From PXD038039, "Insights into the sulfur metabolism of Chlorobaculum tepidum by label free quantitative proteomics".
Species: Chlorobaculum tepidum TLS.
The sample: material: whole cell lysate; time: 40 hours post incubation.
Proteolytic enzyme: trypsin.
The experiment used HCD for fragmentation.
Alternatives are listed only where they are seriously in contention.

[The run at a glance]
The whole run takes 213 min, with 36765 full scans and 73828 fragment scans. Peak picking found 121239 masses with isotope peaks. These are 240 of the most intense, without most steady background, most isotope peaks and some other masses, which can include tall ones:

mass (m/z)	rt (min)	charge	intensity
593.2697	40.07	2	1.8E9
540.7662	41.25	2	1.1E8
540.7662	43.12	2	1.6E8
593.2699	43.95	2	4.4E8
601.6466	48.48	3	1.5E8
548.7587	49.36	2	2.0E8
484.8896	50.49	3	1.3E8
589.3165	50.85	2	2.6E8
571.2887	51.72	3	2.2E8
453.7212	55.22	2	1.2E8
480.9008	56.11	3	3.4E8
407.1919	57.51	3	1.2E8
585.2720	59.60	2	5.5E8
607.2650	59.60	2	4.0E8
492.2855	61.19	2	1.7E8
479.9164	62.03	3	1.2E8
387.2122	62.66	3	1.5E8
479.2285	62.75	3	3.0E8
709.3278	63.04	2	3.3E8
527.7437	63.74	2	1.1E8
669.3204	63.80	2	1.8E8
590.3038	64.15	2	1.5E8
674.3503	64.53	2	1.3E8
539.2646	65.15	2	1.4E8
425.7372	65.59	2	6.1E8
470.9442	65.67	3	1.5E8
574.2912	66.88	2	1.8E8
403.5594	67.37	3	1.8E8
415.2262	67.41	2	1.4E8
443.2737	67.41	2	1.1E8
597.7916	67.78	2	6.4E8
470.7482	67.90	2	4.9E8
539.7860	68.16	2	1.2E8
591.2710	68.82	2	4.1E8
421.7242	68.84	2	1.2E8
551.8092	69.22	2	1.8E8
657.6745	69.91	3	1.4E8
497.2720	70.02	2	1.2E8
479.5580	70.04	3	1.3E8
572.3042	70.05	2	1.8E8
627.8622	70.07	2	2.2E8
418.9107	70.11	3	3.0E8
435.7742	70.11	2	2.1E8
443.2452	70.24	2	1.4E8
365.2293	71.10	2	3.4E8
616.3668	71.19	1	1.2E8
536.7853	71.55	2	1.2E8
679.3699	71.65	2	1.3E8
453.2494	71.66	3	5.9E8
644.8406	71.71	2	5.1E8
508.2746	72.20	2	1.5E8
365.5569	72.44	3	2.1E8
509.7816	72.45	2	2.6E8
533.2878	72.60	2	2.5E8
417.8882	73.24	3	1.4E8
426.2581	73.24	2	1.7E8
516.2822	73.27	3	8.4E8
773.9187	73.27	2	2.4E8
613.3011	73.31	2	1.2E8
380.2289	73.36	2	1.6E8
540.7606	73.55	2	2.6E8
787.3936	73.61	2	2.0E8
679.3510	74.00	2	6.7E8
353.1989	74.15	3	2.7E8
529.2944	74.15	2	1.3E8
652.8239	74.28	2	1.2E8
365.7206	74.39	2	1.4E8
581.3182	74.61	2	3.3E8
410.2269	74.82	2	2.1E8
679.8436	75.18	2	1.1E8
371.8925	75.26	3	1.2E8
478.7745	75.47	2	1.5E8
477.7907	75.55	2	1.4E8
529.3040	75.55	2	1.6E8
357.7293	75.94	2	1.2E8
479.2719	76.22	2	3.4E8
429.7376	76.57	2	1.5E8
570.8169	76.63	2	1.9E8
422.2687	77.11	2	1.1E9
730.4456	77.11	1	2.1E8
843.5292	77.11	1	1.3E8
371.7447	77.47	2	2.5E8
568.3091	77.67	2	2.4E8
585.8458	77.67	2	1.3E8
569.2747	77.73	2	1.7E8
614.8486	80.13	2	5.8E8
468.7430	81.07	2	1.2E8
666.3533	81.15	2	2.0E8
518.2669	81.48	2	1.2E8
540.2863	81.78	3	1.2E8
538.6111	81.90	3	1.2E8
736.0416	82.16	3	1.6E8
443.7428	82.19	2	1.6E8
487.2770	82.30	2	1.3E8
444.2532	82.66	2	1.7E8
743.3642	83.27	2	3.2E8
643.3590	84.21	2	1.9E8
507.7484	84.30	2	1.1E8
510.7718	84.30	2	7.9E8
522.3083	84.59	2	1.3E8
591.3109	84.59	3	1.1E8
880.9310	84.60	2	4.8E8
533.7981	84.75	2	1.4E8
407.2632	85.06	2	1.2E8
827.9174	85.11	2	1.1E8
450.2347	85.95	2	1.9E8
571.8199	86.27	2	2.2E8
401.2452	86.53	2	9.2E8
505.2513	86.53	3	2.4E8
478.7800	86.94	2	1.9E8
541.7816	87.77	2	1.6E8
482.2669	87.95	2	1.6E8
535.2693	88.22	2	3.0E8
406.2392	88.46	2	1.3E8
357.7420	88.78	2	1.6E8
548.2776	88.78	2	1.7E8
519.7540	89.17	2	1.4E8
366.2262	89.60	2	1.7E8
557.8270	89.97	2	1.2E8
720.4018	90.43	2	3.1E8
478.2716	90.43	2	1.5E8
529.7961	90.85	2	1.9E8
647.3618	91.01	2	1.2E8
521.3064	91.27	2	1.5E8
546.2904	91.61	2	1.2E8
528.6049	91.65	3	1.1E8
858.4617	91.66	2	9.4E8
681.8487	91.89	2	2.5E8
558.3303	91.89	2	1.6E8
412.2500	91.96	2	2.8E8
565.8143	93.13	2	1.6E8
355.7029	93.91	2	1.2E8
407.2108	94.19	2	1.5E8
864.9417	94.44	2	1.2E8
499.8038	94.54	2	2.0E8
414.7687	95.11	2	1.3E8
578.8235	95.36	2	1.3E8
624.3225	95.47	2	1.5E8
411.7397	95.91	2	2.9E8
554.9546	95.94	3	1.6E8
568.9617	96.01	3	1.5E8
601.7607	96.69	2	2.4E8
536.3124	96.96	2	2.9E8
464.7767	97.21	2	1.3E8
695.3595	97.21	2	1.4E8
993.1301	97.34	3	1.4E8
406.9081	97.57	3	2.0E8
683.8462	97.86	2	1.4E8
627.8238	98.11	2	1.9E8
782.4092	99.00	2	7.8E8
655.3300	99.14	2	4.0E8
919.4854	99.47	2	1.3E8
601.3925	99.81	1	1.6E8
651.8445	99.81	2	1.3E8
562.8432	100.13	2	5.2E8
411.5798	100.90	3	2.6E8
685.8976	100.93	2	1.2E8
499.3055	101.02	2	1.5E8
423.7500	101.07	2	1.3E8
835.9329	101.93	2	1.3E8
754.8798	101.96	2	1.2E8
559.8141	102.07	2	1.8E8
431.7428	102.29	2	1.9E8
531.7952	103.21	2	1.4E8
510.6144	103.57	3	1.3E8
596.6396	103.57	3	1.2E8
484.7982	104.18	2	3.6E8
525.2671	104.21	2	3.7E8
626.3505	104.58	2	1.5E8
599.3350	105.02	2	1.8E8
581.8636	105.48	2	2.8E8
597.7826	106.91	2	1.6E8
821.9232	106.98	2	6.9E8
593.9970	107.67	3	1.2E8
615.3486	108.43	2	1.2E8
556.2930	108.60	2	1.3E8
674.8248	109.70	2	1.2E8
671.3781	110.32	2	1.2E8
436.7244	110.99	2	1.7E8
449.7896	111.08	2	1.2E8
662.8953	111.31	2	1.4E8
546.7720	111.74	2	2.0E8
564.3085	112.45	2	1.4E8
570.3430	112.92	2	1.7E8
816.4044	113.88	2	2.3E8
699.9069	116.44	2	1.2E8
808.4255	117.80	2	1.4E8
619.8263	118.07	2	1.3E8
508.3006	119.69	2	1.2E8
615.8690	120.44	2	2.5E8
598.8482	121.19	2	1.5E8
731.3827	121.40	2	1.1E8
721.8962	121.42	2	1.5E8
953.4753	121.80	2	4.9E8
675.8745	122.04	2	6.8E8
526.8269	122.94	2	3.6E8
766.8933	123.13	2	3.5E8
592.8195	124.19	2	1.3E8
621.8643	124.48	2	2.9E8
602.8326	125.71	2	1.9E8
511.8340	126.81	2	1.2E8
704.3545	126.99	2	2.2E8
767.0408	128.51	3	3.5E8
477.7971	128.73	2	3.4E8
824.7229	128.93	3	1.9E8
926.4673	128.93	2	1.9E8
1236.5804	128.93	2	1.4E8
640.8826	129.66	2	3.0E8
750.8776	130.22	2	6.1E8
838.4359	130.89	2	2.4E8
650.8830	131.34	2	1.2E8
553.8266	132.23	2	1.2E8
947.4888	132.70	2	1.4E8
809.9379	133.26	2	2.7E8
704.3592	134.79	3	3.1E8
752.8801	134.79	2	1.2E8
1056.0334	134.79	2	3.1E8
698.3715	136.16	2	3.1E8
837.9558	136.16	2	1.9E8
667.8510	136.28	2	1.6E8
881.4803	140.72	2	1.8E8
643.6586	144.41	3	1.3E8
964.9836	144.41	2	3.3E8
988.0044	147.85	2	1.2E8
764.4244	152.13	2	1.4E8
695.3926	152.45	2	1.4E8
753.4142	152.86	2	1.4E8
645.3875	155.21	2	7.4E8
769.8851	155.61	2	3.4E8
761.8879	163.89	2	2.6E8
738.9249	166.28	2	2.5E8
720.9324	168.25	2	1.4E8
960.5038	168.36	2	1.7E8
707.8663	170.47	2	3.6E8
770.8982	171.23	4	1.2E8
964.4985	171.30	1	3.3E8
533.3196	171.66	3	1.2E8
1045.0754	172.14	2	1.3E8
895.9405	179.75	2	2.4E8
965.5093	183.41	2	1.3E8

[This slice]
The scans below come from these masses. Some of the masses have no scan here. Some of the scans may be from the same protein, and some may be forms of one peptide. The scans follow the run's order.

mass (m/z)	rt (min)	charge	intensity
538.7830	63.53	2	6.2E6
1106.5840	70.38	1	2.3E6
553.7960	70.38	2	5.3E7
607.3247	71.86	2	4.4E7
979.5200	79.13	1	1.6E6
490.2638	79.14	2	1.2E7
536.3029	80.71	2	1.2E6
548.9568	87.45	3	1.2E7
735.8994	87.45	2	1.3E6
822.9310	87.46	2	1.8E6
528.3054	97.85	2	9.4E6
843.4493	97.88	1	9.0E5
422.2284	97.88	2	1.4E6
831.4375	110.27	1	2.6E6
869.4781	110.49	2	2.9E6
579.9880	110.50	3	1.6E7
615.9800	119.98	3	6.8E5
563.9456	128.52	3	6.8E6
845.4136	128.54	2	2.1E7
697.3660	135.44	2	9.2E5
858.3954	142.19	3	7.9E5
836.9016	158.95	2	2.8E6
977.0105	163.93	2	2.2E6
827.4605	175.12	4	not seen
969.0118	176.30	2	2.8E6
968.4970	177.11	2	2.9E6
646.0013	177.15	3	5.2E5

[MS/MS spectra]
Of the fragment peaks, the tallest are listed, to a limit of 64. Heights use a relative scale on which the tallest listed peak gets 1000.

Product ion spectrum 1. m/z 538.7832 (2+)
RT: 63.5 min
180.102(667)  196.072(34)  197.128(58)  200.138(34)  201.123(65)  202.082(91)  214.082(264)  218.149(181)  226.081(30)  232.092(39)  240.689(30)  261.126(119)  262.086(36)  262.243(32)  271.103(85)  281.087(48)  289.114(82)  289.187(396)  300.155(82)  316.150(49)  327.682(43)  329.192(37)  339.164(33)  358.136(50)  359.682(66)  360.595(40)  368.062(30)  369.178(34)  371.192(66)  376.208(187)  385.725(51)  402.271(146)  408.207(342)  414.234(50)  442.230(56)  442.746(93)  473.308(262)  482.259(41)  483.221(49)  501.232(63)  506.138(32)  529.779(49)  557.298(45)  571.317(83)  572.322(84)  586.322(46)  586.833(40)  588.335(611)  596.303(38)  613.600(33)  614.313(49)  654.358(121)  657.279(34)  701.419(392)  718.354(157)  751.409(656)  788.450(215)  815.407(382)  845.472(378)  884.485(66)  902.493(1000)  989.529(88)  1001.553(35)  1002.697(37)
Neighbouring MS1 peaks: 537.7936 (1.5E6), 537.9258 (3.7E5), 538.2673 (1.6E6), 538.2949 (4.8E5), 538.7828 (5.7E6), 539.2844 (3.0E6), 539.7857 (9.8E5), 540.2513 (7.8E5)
Best match: SSGGSLDAIAAK
ID confidence: high
Protein: Peptidyl-prolyl cis-trans isomerase, PpiC-type (CT0203, Q8KFW7)
Matched peaks: {"y2 +AK": 218.149, "y3 +A": 289.187, "y4 +I": 402.271, "y5 +A": 473.308, "y6 +D": 588.335, "y7 +L": 701.419, "y8 +S": 788.450, "y9 +G": 845.472, "y10 +G": 902.493, "y11 +S": 989.529, "b3 +SSG": 232.092, "b4 +G": 289.114, "y2-H2O": 200.138, "y2-NH3": 201.123, "y8-H2O^2": 385.725, "y9-H2O^2": 414.234, "y10-H2O": 884.485, "y10-H2O^2": 442.746, "b3-H2O": 214.082, "b4-H2O": 271.103, "b5-H2O": 358.136, "b8-H2O": 657.279, "parent-H2O^2": 529.779, "SGG internal": 202.082, "LDA internal": 300.155, "SLD internal": 316.150, "DAIA internal": 371.192}

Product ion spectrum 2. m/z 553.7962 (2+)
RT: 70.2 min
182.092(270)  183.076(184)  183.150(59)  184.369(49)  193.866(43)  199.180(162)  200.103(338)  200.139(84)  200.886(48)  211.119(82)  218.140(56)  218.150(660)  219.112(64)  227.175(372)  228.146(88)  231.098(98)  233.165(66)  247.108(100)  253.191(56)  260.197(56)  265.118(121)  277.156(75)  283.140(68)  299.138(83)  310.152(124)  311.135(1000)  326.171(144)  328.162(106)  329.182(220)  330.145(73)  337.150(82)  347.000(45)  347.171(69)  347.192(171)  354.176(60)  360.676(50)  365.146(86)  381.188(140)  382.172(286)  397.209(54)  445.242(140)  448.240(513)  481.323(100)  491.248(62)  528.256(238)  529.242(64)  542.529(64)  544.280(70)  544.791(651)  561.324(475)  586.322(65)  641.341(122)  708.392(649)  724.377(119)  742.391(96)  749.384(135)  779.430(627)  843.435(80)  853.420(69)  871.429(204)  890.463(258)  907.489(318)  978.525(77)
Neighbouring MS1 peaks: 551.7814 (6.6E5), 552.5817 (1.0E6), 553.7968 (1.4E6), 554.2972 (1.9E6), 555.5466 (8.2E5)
Best match: QAQAFLTEAK
ID confidence: high
Protein: Peptidyl-prolyl cis-trans isomerase, PpiC-type (CT0203, Q8KFW7)
Matched peaks: {"y2 +AK": 218.150, "y3 +E": 347.192, "y4 +T": 448.240, "y5 +L": 561.324, "y6 +F": 708.392, "y7 +A": 779.430, "y8 +Q": 907.489, "y9 +A": 978.525, "b2 +QA": 200.103, "b3 +Q": 328.162, "y2-H2O": 200.139, "y3-H2O": 329.182, "y8-NH3": 890.463, "y8-H2O^2": 445.242, "b2-H2O": 182.092, "b2-NH3": 183.076, "b3-H2O": 310.152, "b3-NH3": 311.135, "b4-H2O": 381.188, "b4-NH3": 382.172, "b5-H2O": 528.256, "b5-NH3": 529.242, "b6-H2O": 641.341, "b7-H2O": 742.391, "b8-H2O": 871.429, "parent-H2O^2": 544.791, "AF internal": 219.112, "TE internal": 231.098, "QAF internal": 347.171, "FLTE internal": 491.248}

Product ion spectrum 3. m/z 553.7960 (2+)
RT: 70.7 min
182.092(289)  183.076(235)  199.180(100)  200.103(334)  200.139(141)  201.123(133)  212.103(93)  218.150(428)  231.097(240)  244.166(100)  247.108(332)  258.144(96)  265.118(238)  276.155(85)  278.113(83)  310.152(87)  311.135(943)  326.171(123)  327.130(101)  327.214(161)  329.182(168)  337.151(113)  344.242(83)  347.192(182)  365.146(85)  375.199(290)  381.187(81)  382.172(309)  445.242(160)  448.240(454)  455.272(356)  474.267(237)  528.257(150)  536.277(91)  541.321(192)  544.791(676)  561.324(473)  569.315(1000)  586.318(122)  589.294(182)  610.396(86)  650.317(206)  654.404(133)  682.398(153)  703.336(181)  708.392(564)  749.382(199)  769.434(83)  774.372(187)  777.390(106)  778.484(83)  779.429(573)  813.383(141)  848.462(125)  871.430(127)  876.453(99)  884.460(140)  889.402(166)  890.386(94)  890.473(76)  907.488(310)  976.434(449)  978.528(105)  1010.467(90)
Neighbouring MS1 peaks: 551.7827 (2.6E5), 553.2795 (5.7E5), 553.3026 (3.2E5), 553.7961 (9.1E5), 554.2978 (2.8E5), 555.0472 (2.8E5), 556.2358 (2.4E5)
Same precursor as scan 2. Shared peaks include scan 2's y2, y3, y4, y5, y6, y7, y8 and y9.
Best match: QAQAFLTEAK
ID confidence: high
Protein: Peptidyl-prolyl cis-trans isomerase, PpiC-type (CT0203, Q8KFW7)
Matched peaks: {"y2 +AK": 218.150, "y3 +E": 347.192, "y4 +T": 448.240, "y5 +L": 561.324, "y6 +F": 708.392, "y7 +A": 779.429, "y8 +Q": 907.488, "y9 +A": 978.528, "b2 +QA": 200.103, "y2-H2O": 200.139, "y2-NH3": 201.123, "y3-H2O": 329.182, "y8-H2O^2": 445.242, "b2-H2O": 182.092, "b2-NH3": 183.076, "b3-H2O": 310.152, "b3-NH3": 311.135, "b4-H2O": 381.187, "b4-NH3": 382.172, "b5-H2O": 528.257, "b8-H2O": 871.430, "parent-H2O^2": 544.791, "TE internal": 231.097}

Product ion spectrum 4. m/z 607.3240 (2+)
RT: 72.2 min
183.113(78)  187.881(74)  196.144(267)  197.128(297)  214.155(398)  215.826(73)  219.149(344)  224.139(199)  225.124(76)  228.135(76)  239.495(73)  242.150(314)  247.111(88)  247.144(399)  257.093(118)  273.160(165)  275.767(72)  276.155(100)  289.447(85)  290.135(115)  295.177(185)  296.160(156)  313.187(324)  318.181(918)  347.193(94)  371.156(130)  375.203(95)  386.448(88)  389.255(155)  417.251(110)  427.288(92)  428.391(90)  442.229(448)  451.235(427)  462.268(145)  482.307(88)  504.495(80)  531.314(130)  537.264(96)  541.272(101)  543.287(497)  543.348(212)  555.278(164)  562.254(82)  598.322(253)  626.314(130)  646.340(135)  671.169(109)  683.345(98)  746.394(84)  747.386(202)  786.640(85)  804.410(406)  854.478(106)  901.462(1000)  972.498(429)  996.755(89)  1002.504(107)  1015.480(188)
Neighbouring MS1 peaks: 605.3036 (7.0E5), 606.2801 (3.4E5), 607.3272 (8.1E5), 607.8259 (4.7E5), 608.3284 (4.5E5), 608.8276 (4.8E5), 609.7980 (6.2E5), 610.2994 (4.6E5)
Best match: QLAPGTDLAAEK
ID confidence: high
Protein: Peptidyl-prolyl cis-trans isomerase, PpiC-type (CT0203, Q8KFW7)
Matched peaks: {"y2 +EK": 276.155, "y3 +A": 347.193, "y5 +LA": 531.314, "y6 +D": 646.340, "y7 +T": 747.386, "y8 +G": 804.410, "y9 +P": 901.462, "y9^2": 451.235, "y10 +A": 972.498, "b2 +QL": 242.150, "b3 +A": 313.187, "y9-H2O^2": 442.229, "b2-H2O": 224.139, "b2-NH3": 225.124, "b3-H2O": 295.177, "b3-NH3": 296.160, "a2": 214.155, "parent-H2O^2": 598.322, "PGTD internal": 371.156, "PGTDLA internal": 555.278}

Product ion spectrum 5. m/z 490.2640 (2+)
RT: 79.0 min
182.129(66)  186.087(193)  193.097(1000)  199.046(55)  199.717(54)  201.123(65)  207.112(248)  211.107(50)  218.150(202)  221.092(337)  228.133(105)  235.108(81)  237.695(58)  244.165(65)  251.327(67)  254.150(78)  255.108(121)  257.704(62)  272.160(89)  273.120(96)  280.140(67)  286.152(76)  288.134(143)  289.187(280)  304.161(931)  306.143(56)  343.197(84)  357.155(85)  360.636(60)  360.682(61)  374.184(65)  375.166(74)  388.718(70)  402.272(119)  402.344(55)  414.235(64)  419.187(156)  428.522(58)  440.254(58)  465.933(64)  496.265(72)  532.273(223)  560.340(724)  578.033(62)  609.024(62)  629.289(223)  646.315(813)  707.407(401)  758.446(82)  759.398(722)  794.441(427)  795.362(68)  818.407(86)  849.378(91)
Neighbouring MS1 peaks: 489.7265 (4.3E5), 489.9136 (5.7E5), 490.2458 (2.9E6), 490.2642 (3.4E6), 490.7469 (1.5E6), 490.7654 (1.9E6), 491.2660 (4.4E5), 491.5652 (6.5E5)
Best match: GGASFASLAAK
ID confidence: high
Protein: Peptidyl-prolyl cis-trans isomerase, PpiC-type (CT0203, Q8KFW7)
Matched peaks: {"y2 +AK": 218.150, "y3 +A": 289.187, "y4 +L": 402.272, "y6 +AS": 560.340, "y7 +F": 707.407, "y8 +S": 794.441, "b3 +GGA": 186.087, "b4 +S": 273.120, "y2-NH3": 201.123, "y3-NH3": 272.160, "y8-H2O^2": 388.718, "b4-H2O": 255.108, "ASF-H2O internal": 288.134, "ASF internal": 306.143, "ASLA internal": 343.197}

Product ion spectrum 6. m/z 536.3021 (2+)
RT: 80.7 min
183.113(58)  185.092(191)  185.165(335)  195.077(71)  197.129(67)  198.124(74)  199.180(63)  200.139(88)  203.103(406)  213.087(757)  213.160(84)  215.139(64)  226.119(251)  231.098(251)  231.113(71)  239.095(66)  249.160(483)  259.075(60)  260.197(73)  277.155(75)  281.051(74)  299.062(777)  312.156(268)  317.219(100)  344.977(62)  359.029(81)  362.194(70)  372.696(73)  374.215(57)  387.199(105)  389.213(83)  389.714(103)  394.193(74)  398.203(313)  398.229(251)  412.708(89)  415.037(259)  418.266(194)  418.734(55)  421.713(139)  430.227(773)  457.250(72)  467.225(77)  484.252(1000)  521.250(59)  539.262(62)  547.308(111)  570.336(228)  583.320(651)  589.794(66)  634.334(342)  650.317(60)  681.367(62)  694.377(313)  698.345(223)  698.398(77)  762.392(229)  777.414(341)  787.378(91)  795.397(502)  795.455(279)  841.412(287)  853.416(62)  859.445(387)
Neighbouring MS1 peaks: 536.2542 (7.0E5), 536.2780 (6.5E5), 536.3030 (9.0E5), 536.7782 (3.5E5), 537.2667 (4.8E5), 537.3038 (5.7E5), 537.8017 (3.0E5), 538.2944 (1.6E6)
Best match: VLPQLM[+15.9949]QAR
ID confidence: high
Protein: Peptidyl-prolyl cis-trans isomerase, PpiC-type (CT0203, Q8KFW7)
Matched peaks: {"y3 +QAR": 374.215, "y4 +M[+15.9949]": 521.250, "y5 +L": 634.334, "y6 +Q": 762.392, "y7 +P": 859.445, "y7^2": 430.227, "b2 +VL": 213.160, "b6": 698.398, "y4-CH4SO": 457.250, "y5-CH4SO": 570.336, "y7-CH4SO^2": 398.229, "y7-NH3^2": 421.713, "b6-NH3": 681.367, "a2": 185.165}
Further peaks fit a co-eluting peptide: TEM[+15.9949]FETGIK, charge 2, m/z 536.25; its peaks: b2 231.098, y2 260.197, y3 317.219, y4 418.266, y5 547.308, y6 694.377, y7 841.412

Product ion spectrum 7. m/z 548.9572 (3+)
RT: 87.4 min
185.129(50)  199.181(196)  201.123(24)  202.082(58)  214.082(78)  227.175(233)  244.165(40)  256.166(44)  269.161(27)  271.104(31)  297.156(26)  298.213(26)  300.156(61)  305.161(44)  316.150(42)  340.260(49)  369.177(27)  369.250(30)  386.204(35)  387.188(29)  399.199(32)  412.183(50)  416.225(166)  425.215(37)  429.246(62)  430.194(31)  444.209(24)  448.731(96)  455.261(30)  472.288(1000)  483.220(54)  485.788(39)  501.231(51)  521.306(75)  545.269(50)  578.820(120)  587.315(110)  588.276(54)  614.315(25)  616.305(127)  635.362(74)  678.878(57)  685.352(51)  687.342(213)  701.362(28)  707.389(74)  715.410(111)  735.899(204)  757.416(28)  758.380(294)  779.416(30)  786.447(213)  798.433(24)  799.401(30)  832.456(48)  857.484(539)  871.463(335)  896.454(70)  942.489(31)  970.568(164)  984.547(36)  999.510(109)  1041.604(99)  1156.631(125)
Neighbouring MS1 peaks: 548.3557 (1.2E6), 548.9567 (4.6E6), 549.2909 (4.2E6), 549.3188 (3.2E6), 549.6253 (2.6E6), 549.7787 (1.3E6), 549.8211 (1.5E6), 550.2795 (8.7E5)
Relative to scan 1, the neutral mass is about 568.30 Da heavier. Moved by the same mass: scan 1's y2 to 786.447 (y7 here), y3 to 857.484 (y8 here), y4 to 970.568 (y9 here), y5 to 1041.604 (y10 here), y6 to 1156.631 (y11 here).
Best match: SSGGSLDAIAAKDPSLR
ID confidence: high
Protein: Peptidyl-prolyl cis-trans isomerase, PpiC-type (CT0203, Q8KFW7)
Matched peaks: {"y4": 472.288, "y5 +D": 587.315, "y6 +K": 715.410, "y7 +A": 786.447, "y8 +A": 857.484, "y8^2": 429.246, "y9 +I": 970.568, "y9^2": 485.788, "y10 +A": 1041.604, "y10^2": 521.306, "y11 +D": 1156.631, "y11^2": 578.820, "y12^2 +L": 635.362, "y13^2 +S": 678.878, "y14^2 +G": 707.389, "y15^2 +G": 735.899, "y16^2 +S": 779.416, "y4-NH3": 455.261, "b3-H2O": 214.082, "b4-H2O": 271.104, "AI internal": 185.129, "SL internal": 201.123, "SGG internal": 202.082, "AIA internal": 256.166, "LDA internal": 300.156, "SLD internal": 316.150, "AAKD internal": 386.204, "SLDA internal": 387.188}
Further peaks fit a co-eluting peptide: ILLAAAEPGSR, charge 2, m/z 549.32; its peaks: b2 227.175, b3 340.260, y4 416.225, y5 545.269, y6 616.305, y7 687.342, y8 758.380, y9 871.463, y10 984.547

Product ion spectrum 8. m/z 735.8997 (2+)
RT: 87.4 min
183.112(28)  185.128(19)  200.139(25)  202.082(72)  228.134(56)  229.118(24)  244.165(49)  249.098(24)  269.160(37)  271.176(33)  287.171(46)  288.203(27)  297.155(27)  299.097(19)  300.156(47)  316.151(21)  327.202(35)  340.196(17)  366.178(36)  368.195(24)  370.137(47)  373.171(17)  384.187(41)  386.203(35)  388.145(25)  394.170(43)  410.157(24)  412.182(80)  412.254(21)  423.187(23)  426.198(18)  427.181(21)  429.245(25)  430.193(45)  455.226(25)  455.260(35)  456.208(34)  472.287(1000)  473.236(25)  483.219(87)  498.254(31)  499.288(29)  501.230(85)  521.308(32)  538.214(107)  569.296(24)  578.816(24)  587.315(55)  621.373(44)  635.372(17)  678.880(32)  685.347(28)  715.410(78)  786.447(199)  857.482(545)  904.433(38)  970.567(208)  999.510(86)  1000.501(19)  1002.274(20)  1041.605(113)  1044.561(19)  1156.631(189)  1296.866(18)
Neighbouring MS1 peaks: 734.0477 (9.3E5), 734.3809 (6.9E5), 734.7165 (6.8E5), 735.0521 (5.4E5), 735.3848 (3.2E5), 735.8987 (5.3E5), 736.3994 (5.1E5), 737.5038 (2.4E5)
Against scan 7, this peptide measures about 174.06 Da lighter. The two peak together, so the shorter may have broken off the longer in the ion source. Shared peaks include that scan's y8, y8^2, y9, y10, y10^2, y11, y11^2 and y13^2.
Best match: GGSLDAIAAKDPSLR
ID confidence: high
Protein: Peptidyl-prolyl cis-trans isomerase, PpiC-type (CT0203, Q8KFW7)
Matched peaks: {"y2 +LR": 288.203, "y4 +PS": 472.287, "y5 +D": 587.315, "y6 +K": 715.410, "y7 +A": 786.447, "y8 +A": 857.482, "y8^2": 429.245, "y9 +I": 970.567, "y10 +A": 1041.605, "y10^2": 521.308, "y11 +D": 1156.631, "y11^2": 578.816, "y13^2 +SL": 678.880, "b3 +GGS": 202.082, "b5 +LD": 430.193, "b6 +A": 501.230, "b8 +IA": 685.347, "b11 +AKD": 999.510, "y2-NH3": 271.176, "y4-NH3": 455.260, "b4-H2O": 297.155, "b5-H2O": 412.182, "b6-H2O": 483.219, "a6": 473.236, "AI internal": 185.128, "AK internal": 200.139, "LD internal": 229.118, "LDA internal": 300.156, "SLD internal": 316.151, "AIAA internal": 327.202, "GSLD internal": 373.171, "AAKD internal": 386.203}

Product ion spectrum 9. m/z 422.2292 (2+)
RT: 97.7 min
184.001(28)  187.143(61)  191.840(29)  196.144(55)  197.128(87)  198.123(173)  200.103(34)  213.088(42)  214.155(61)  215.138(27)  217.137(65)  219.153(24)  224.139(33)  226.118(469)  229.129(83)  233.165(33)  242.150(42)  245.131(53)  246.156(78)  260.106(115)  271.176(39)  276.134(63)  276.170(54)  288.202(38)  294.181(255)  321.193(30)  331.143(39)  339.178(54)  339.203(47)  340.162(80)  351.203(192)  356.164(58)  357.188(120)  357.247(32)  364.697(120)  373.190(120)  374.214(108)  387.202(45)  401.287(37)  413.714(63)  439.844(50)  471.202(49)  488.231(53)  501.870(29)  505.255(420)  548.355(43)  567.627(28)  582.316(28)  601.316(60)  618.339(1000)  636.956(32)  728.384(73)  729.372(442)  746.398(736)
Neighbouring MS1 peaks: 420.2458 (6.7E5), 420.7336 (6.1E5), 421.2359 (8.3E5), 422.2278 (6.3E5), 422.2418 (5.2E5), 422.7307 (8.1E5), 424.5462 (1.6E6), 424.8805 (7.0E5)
Best match: PQLMQAR
ID confidence: high
Protein: Peptidyl-prolyl cis-trans isomerase, PpiC-type (CT0203, Q8KFW7)
Matched peaks: {"y2 +AR": 246.156, "y3 +Q": 374.214, "y4 +M": 505.255, "y5 +L": 618.339, "y6 +Q": 746.398, "b2 +PQ": 226.118, "b3 +L": 339.203, "y2-NH3": 229.129, "y3-NH3": 357.188, "y4-NH3": 488.231, "y5-NH3": 601.316, "y6-NH3": 729.372, "b3-H2O": 321.193, "a2": 198.123, "parent-NH3^2": 413.714, "QA internal": 200.103, "QL-CO internal": 214.155, "LM-CO internal": 217.137, "QL internal": 242.150, "LM internal": 245.131, "MQ internal": 260.106, "MQA internal": 331.143, "QLM internal": 373.190}

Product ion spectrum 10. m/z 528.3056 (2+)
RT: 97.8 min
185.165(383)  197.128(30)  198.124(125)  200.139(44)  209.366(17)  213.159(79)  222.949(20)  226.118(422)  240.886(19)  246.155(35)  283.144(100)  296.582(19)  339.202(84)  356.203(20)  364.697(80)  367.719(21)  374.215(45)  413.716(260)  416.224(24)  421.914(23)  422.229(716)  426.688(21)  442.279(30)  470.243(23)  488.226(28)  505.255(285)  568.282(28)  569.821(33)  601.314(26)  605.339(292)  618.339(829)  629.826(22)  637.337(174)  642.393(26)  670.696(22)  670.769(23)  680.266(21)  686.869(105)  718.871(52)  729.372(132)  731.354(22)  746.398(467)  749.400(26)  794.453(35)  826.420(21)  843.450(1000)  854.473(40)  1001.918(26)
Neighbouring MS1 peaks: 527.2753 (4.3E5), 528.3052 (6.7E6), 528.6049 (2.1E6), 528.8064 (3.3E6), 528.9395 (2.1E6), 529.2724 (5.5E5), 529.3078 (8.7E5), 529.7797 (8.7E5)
Compared with scan 6, the neutral mass is about 15.99 Da lighter. The peaks in common include scan 6's b2 and y3. Moved by the same mass, divided by the ion's charge: scan 6's y4 to 505.255, y5 to 618.339, y6 to 746.398, y7 to 843.450, y7^2 to 422.229.
Best match: VLPQLMQAR
ID confidence: high
Protein: Peptidyl-prolyl cis-trans isomerase, PpiC-type (CT0203, Q8KFW7)
Matched peaks: {"y2 +AR": 246.155, "y3 +Q": 374.215, "y4 +M": 505.255, "y5 +L": 618.339, "y6 +Q": 746.398, "y7 +P": 843.450, "y7^2": 422.229, "b2 +VL": 213.159, "y3-H2O": 356.203, "y4-NH3": 488.226, "y5-NH3": 601.314, "y6-NH3": 729.372, "y7-NH3": 826.420, "y7-NH3^2": 413.716, "a2": 185.165, "PQ-CO internal": 198.124, "PQ internal": 226.118, "LPQ internal": 339.202, "PQLM internal": 470.243}

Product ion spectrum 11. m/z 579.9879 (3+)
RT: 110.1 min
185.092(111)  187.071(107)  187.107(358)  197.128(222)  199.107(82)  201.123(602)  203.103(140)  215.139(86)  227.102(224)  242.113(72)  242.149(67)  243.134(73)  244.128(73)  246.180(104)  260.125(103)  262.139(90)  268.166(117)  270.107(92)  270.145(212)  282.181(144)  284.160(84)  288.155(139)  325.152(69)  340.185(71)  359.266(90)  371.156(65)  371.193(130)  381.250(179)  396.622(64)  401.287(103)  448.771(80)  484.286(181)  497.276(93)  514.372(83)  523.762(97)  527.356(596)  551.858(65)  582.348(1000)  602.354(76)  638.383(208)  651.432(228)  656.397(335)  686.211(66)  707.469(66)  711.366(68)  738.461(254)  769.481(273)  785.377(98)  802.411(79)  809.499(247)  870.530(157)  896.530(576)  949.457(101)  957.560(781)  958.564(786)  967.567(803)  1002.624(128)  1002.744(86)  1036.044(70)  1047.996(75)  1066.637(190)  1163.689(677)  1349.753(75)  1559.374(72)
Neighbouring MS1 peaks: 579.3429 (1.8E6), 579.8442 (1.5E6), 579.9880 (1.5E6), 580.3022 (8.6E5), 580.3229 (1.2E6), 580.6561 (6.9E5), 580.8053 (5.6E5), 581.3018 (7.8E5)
Best match: SVTTGEPVASASHILIR
ID confidence: high
Protein: Peptidyl-prolyl cis-trans isomerase, PpiC-type (CT0203, Q8KFW7)
Matched peaks: {"y3 +LIR": 401.287, "y4 +I": 514.372, "y5 +H": 651.432, "y6 +S": 738.461, "y7 +A": 809.499, "y8 +S": 896.530, "y8^2": 448.771, "y9 +A": 967.567, "y9^2": 484.286, "y10 +V": 1066.637, "y11 +P": 1163.689, "y11^2": 582.348, "y13 +GE": 1349.753, "b2 +SV": 187.107, "b3 +T": 288.155, "b3-H2O": 270.145, "b4-H2O": 371.193, "TT-H2O internal": 185.092, "GE internal": 187.071, "PV internal": 197.128, "EP-CO internal": 199.107, "VT internal": 201.123, "TT internal": 203.103, "EP internal": 227.102, "TTG-H2O internal": 242.113, "TTG internal": 260.125, "PVA internal": 268.166}

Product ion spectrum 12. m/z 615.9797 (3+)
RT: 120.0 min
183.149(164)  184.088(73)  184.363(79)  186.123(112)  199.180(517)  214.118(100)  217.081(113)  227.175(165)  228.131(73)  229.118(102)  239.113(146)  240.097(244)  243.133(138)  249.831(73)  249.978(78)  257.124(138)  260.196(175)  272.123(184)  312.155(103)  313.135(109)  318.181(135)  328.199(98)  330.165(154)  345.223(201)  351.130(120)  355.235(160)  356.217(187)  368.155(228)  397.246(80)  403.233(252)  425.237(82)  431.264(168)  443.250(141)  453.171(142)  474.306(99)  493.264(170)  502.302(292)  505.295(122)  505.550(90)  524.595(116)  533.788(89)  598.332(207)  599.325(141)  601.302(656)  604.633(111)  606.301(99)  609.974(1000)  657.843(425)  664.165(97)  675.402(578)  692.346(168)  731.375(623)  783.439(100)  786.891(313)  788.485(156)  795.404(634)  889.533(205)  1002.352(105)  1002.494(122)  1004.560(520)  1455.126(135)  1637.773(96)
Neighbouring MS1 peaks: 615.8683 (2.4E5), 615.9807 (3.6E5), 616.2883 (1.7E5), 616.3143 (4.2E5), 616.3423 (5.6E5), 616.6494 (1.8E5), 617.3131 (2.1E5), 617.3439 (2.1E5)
Best match: QQQFLSEYLQSYRR
ID confidence: fairly high
Protein: Peptidyl-prolyl cis-trans isomerase, PpiC-type (CT0203, Q8KFW7)
Matched peaks: {"y7^2": 493.264, "y9^2 +SE": 601.302, "y10^2 +L": 657.843, "y11^2 +F": 731.375, "y12^2 +Q": 795.404, "b2 +QQ": 257.124, "y5-NH3": 692.346, "y12-NH3^2": 786.891, "b2-H2O": 239.113, "b2-NH3": 240.097, "b3-NH3": 368.155, "parent-H2O^3": 609.974, "LSE-H2O internal": 312.155, "LSE internal": 330.165}
Further peaks fit a co-eluting peptide: LLDTIGITGVTK, charge 2, m/z 615.87; its peaks: b2 227.175, b4 443.250, y5 505.295, y7 675.402, y8 788.485, y9 889.533, y10 1004.560

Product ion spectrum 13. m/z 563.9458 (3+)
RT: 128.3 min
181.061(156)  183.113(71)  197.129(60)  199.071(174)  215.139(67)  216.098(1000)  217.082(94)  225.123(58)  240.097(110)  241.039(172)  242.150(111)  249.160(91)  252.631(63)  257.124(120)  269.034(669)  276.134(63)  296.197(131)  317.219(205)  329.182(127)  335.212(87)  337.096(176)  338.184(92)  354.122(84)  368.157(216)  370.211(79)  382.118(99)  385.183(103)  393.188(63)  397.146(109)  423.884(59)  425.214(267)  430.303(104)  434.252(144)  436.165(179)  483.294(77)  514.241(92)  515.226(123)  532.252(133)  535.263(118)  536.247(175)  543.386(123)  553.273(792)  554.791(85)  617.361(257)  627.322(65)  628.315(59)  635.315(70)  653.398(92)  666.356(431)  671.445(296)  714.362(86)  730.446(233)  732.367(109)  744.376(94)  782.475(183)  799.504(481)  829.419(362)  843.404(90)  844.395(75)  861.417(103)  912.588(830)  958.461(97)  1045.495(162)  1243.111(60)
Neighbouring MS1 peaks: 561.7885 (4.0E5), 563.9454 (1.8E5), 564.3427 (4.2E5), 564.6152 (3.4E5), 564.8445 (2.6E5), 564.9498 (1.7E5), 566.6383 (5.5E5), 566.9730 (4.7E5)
Best match: QQQFLSEYLQSYR
ID confidence: high
Protein: Peptidyl-prolyl cis-trans isomerase, PpiC-type (CT0203, Q8KFW7)
Matched peaks: {"y2 +YR": 338.184, "y3 +S": 425.214, "y4 +Q": 553.273, "y5 +L": 666.356, "y6 +Y": 829.419, "y7 +E": 958.461, "y8 +S": 1045.495, "b2 +QQ": 257.124, "b3 +Q": 385.183, "b4 +F": 532.252, "b6 +LS": 732.367, "b7 +E": 861.417, "y4-H2O": 535.263, "y4-NH3": 536.247, "b2-NH3": 240.097, "b3-NH3": 368.157, "b4-H2O": 514.241, "b4-NH3": 515.226, "b5-H2O": 627.322, "b5-NH3": 628.315, "b6-H2O": 714.362, "b7-H2O": 843.404}
Further peaks fit a co-eluting peptide: SQIQQLLGIK, charge 2, m/z 564.34; its peaks: b2 216.098, y3 317.219, b3 329.182, y4 430.303, y5 543.386, y6 671.445, y7 799.504, y8 912.588

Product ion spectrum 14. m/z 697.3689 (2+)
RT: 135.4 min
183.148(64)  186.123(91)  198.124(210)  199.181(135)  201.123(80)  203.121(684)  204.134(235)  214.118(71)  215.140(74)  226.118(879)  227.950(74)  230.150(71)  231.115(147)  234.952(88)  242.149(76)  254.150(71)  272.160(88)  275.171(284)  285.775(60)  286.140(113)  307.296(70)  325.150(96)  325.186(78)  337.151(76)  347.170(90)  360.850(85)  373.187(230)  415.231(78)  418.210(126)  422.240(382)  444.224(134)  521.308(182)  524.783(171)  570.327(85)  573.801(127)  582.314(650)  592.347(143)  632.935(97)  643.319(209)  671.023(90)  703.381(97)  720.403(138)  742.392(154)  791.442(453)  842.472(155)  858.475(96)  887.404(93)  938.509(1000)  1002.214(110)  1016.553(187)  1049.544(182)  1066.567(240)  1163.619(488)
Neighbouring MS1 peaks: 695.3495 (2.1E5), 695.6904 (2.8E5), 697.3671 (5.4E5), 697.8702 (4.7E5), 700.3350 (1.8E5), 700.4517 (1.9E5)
Best match: MVPQFAQAVFAGK
ID confidence: high
Protein: Peptidyl-prolyl cis-trans isomerase, PpiC-type (CT0203, Q8KFW7)
Matched peaks: {"y2 +GK": 204.134, "y3 +A": 275.171, "y4 +F": 422.240, "y5 +V": 521.308, "y6 +A": 592.347, "y7 +Q": 720.403, "y8 +A": 791.442, "y9 +F": 938.509, "y10 +Q": 1066.567, "y11 +P": 1163.619, "y11^2": 582.314, "b2 +MV": 231.115, "y2-H2O": 186.123, "y7-NH3": 703.381, "y10-NH3": 1049.544, "y11-NH3^2": 573.801, "a2": 203.121, "PQ-CO internal": 198.124, "PQ internal": 226.118, "VPQ internal": 325.186, "QFA internal": 347.170, "PQF internal": 373.187, "FAQA internal": 418.210, "PQFA internal": 444.224, "PQFAQA internal": 643.319}

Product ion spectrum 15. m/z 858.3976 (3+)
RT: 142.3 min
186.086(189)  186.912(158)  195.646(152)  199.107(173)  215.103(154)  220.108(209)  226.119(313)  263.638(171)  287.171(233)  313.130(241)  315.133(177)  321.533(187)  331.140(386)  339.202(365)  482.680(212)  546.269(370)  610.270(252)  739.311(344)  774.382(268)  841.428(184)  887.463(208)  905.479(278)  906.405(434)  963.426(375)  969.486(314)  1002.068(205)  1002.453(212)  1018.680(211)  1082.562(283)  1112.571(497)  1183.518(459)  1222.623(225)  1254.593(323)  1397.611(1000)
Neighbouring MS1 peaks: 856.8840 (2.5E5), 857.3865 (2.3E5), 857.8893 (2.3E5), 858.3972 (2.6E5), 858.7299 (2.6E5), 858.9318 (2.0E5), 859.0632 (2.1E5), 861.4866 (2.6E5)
Best match: WRDGYIDGYGVDPQLVEGM[+15.9949]AGMK
ID confidence: low
Lower-ranked matches: WRDGYIDGYGVDPQLVEGMAGM[+15.9949]K (very low)
Positional isomers that this scan does not fully resolve.
Protein: Peptidyl-prolyl cis-trans isomerase, PpiC-type (CT0203, Q8KFW7)
Matched peaks, assuming the first: {"y6": 610.270, "y7 +E": 739.311, "b7": 906.405, "b8 +G": 963.426, "b10 +YG": 1183.518, "b12 +VD": 1397.611, "y6-CH4SO": 546.269, "y8-CH4SO": 774.382, "y9-CH4SO": 887.463, "y11-CH4SO": 1112.571, "b5-NH3^2": 331.140, "b18-NH3^2": 1002.453, "PQL internal": 339.202}

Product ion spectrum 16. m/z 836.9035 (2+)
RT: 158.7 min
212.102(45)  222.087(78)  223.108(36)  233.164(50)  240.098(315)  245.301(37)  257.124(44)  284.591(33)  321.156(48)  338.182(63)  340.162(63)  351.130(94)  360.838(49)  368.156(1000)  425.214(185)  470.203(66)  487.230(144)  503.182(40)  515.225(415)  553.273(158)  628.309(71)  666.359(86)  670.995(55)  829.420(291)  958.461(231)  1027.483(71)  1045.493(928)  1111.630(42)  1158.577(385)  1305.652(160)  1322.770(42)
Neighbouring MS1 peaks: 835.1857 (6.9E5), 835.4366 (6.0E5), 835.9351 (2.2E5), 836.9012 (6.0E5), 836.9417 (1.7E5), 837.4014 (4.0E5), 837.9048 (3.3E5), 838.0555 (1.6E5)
Against scan 13, the neutral mass is about 17.02 Da lighter. The peaks in common include that scan's y2, y3, y4, y5, y6, y7 and y8. Moved by the same mass: scan 13's b2 to 240.098, b3 to 368.156, b4 to 515.225.
Best match: [-17.0265]-QQQFLSEYLQSYR
ID confidence: high
Protein: Peptidyl-prolyl cis-trans isomerase, PpiC-type (CT0203, Q8KFW7)
Matched peaks: {"y2 +YR": 338.182, "y3 +S": 425.214, "y4 +Q": 553.273, "y5 +L": 666.359, "y6 +Y": 829.420, "y7 +E": 958.461, "y8 +S": 1045.493, "y9 +L": 1158.577, "y10 +F": 1305.652, "b2 +[-17.0265]-QQ": 240.098, "b3 +Q": 368.156, "b4 +F": 515.225, "b5 +L": 628.309, "y2-NH3": 321.156, "y8-H2O": 1027.483, "b2-H2O": 222.087, "b3-NH3": 351.130, "a2": 212.102, "a3": 340.162, "a4": 487.230, "QQ internal": 257.124}

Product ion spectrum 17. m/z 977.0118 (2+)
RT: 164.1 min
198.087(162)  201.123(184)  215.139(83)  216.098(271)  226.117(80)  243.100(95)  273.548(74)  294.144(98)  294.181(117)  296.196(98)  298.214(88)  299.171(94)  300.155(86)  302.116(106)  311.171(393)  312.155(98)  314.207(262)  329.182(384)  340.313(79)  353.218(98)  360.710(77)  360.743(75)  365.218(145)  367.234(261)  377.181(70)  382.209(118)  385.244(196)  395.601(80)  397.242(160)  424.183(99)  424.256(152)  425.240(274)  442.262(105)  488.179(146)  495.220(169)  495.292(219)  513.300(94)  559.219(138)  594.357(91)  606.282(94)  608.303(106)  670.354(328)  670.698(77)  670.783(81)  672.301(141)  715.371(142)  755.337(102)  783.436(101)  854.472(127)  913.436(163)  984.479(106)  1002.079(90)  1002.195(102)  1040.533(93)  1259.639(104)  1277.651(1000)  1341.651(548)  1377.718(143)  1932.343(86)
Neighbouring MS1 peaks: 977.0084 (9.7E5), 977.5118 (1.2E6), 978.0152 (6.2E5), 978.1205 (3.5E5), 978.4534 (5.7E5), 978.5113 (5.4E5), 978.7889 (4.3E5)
Best match: QSLLAVPGM[+15.9949]GEAITGFAFK
ID confidence: high
Protein: Peptidyl-prolyl cis-trans isomerase, PpiC-type (CT0203, Q8KFW7)
Matched peaks: {"y2 +FK": 294.181, "y3 +A": 365.218, "y6 +TGF": 670.354, "y7 +I": 783.436, "y8 +A": 854.472, "y10 +GE": 1040.533, "y13 +PGM[+15.9949]": 1341.651, "b2 +QS": 216.098, "b3 +L": 329.182, "b4 +L": 442.262, "b5 +A": 513.300, "y13-CH4SO": 1277.651, "b2-H2O": 198.087, "b3-H2O": 311.171, "b3-NH3": 312.155, "b4-H2O": 424.256, "b4-NH3": 425.240, "b5-H2O": 495.292, "b6-H2O": 594.357, "SLL-H2O internal": 296.196, "LLA internal": 298.214, "PGM[+15.9949] internal": 302.116, "SLL internal": 314.207, "TGFA internal": 377.181, "SLLA internal": 385.244, "PGM[+15.9949]GE internal": 488.179, "PGM[+15.9949]GEA internal": 559.219}

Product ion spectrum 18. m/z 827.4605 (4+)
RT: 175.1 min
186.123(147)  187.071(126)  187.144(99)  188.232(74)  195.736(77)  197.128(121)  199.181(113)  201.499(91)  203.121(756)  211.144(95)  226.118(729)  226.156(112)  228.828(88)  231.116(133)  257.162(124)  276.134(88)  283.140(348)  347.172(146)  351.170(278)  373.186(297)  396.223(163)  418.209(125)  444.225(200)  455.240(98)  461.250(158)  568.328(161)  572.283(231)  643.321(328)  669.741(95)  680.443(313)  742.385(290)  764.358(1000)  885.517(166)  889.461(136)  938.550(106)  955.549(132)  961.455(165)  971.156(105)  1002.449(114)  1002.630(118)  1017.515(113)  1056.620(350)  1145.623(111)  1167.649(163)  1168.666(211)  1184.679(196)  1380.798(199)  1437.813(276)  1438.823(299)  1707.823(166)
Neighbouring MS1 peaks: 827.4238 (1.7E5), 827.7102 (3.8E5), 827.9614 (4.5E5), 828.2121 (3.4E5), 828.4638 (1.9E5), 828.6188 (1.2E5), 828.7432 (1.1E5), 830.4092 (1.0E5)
Best match: MVPQFAQAVFAGKPGQIVGPVQTQFGLHIIK
ID confidence: low
Protein: Peptidyl-prolyl cis-trans isomerase, PpiC-type (CT0203, Q8KFW7), if the peptide is right
Matched peaks: {"y3^2 +IIK": 187.144, "y6 +GLH": 680.443, "y9 +TQF": 1056.620, "y10 +Q": 1184.679, "y12 +PV": 1380.798, "y13 +G": 1437.813, "b2 +MV": 231.116, "y8-NH3": 938.550, "y10-NH3": 1167.649, "a2": 203.121, "AGK internal": 257.162, "FAG internal": 276.134, "PGQ internal": 283.140, "QFA internal": 347.172, "PQF internal": 373.186, "PGQI internal": 396.223, "FAQA internal": 418.209, "PQFA internal": 444.225, "FGLH internal": 455.240, "PQFAQ internal": 572.283, "PQFAQA internal": 643.321, "y13+i": 1438.823}

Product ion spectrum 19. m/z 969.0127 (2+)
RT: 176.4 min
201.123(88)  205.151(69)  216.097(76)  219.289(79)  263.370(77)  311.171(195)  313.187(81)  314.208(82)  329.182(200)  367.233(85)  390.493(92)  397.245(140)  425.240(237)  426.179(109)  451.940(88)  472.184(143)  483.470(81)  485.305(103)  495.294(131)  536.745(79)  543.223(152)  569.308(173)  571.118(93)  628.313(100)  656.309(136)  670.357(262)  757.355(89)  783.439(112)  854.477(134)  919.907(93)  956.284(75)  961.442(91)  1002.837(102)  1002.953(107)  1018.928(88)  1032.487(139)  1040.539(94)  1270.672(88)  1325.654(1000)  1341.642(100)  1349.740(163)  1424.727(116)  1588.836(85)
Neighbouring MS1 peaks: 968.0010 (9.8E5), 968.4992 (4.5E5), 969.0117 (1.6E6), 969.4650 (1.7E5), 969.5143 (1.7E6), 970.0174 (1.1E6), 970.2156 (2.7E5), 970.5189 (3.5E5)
Relative to scan 17, this peptide measures about 16.00 Da lighter. The peaks in common include scan 17's b2, b3, y6, y7, y8 and y10. Shifted by that mass: that scan's y13 to 1325.654.
Best match: QSLLAVPGMGEAITGFAFK
ID confidence: high
Protein: Peptidyl-prolyl cis-trans isomerase, PpiC-type (CT0203, Q8KFW7)
Matched peaks: {"y5": 569.308, "y6 +T": 670.357, "y7 +I": 783.439, "y8 +A": 854.477, "y10 +GE": 1040.539, "y13 +PGM": 1325.654, "y14 +V": 1424.727, "b2 +QS": 216.097, "b3 +L": 329.182, "b3-H2O": 311.171, "b4-NH3": 425.240, "b5-H2O": 495.294, "SL internal": 201.123, "SLL internal": 314.208, "PGMGE internal": 472.184, "PGMGEA internal": 543.223}

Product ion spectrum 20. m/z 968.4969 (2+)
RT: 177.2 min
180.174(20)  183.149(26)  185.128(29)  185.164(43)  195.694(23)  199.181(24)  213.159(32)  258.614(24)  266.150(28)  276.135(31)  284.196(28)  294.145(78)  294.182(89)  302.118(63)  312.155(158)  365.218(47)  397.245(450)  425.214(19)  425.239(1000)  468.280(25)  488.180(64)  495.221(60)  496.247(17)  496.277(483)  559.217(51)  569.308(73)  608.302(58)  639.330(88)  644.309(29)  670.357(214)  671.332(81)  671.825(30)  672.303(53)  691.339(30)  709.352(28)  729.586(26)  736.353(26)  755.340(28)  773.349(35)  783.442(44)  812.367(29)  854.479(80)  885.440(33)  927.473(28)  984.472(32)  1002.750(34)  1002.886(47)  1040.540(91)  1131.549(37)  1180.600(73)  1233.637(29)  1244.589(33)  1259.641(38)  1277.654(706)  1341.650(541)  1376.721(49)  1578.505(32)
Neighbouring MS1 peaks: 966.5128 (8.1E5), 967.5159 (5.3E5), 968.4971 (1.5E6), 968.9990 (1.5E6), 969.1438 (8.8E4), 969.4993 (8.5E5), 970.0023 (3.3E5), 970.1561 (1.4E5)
Compared with scan 17, this peptide measures about 17.03 Da lighter. Recurring here: that scan's y2, y3, y6, y7, y8, y10 and y13. Moved by the same mass: that scan's b3 to 312.155, b4 to 425.239, b5 to 496.277.
Best match: [-17.0265]-QSLLAVPGM[+15.9949]GEAITGFAFK
ID confidence: high
Protein: Peptidyl-prolyl cis-trans isomerase, PpiC-type (CT0203, Q8KFW7)
Matched peaks: {"y2 +FK": 294.182, "y3 +A": 365.218, "y5 +GF": 569.308, "y6 +T": 670.357, "y7 +I": 783.442, "y8 +A": 854.479, "y10 +GE": 1040.540, "y12 +GM[+15.9949]": 1244.589, "y13 +P": 1341.650, "y13^2": 671.332, "b3 +[-17.0265]-QSL": 312.155, "b4 +L": 425.239, "b5 +A": 496.277, "y12-CH4SO": 1180.600, "y13-CH4SO": 1277.654, "y13-CH4SO^2": 639.330, "y14-CH4SO": 1376.721, "b3-H2O": 294.145, "a4": 397.245, "a5": 468.280, "LA internal": 185.128, "GFA internal": 276.135, "LAV internal": 284.196, "PGM[+15.9949] internal": 302.118, "PGM[+15.9949]GE internal": 488.180, "PGM[+15.9949]GEA internal": 559.217}

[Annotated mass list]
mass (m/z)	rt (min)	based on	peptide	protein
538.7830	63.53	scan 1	SSGGSLDAIAAK	Peptidyl-prolyl cis-trans isomerase, PpiC-type (Q8KFW7)
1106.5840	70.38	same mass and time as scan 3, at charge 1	QAQAFLTEAK	Peptidyl-prolyl cis-trans isomerase, PpiC-type (Q8KFW7)
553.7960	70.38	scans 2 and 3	QAQAFLTEAK	Peptidyl-prolyl cis-trans isomerase, PpiC-type (Q8KFW7)
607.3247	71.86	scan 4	QLAPGTDLAAEK	Peptidyl-prolyl cis-trans isomerase, PpiC-type (Q8KFW7)
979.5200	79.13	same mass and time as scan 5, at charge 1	GGASFASLAAK	Peptidyl-prolyl cis-trans isomerase, PpiC-type (Q8KFW7)
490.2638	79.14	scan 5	GGASFASLAAK	Peptidyl-prolyl cis-trans isomerase, PpiC-type (Q8KFW7)
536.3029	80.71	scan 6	VLPQLM[+15.9949]QAR	Peptidyl-prolyl cis-trans isomerase, PpiC-type (Q8KFW7)
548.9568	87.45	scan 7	SSGGSLDAIAAKDPSLR	Peptidyl-prolyl cis-trans isomerase, PpiC-type (Q8KFW7)
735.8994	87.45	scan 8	GGSLDAIAAKDPSLR	Peptidyl-prolyl cis-trans isomerase, PpiC-type (Q8KFW7)
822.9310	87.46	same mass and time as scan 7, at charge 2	SSGGSLDAIAAKDPSLR	Peptidyl-prolyl cis-trans isomerase, PpiC-type (Q8KFW7)
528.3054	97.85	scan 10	VLPQLMQAR	Peptidyl-prolyl cis-trans isomerase, PpiC-type (Q8KFW7)
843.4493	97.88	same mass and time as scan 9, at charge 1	PQLMQAR	Peptidyl-prolyl cis-trans isomerase, PpiC-type (Q8KFW7)
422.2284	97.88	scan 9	PQLMQAR	Peptidyl-prolyl cis-trans isomerase, PpiC-type (Q8KFW7)
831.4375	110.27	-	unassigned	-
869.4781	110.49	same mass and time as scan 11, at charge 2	SVTTGEPVASASHILIR	Peptidyl-prolyl cis-trans isomerase, PpiC-type (Q8KFW7)
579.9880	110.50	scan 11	SVTTGEPVASASHILIR	Peptidyl-prolyl cis-trans isomerase, PpiC-type (Q8KFW7)
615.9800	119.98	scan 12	QQQFLSEYLQSYRR	Peptidyl-prolyl cis-trans isomerase, PpiC-type (Q8KFW7)
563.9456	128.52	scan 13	QQQFLSEYLQSYR	Peptidyl-prolyl cis-trans isomerase, PpiC-type (Q8KFW7)
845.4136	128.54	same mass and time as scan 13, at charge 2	QQQFLSEYLQSYR	Peptidyl-prolyl cis-trans isomerase, PpiC-type (Q8KFW7)
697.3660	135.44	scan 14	MVPQFAQAVFAGK	Peptidyl-prolyl cis-trans isomerase, PpiC-type (Q8KFW7)
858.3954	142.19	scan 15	WRDGYIDGYGVDPQLVEGM[+15.9949]AGMK (site uncertain)	Peptidyl-prolyl cis-trans isomerase, PpiC-type (Q8KFW7)
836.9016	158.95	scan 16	[-17.0265]-QQQFLSEYLQSYR	Peptidyl-prolyl cis-trans isomerase, PpiC-type (Q8KFW7)
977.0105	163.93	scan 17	QSLLAVPGM[+15.9949]GEAITGFAFK	Peptidyl-prolyl cis-trans isomerase, PpiC-type (Q8KFW7)
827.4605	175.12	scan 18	MVPQFAQAVFAGKPGQIVGPVQTQFGLHIIK (uncertain)	Peptidyl-prolyl cis-trans isomerase, PpiC-type (Q8KFW7), if the peptide is right
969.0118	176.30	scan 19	QSLLAVPGMGEAITGFAFK	Peptidyl-prolyl cis-trans isomerase, PpiC-type (Q8KFW7)
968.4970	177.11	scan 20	[-17.0265]-QSLLAVPGM[+15.9949]GEAITGFAFK	Peptidyl-prolyl cis-trans isomerase, PpiC-type (Q8KFW7)
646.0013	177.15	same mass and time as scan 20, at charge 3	[-17.0265]-QSLLAVPGM[+15.9949]GEAITGFAFK	Peptidyl-prolyl cis-trans isomerase, PpiC-type (Q8KFW7)

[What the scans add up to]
- Scans 1, 2, 3, 4, 5, 6, 7, 8, 9, 10, 11, 12, 13, 14, 15, 16, 17, 19 and 20: 14 peptides of Peptidyl-prolyl cis-trans isomerase, PpiC-type (CT0203, Q8KFW7). These scans cover residues 338-354, 379-389, 411-423, 472-481, 505-523, 586-602, 611-633, 656-667 and 670-692 of its 700 residues. Scan 18 may belong here too.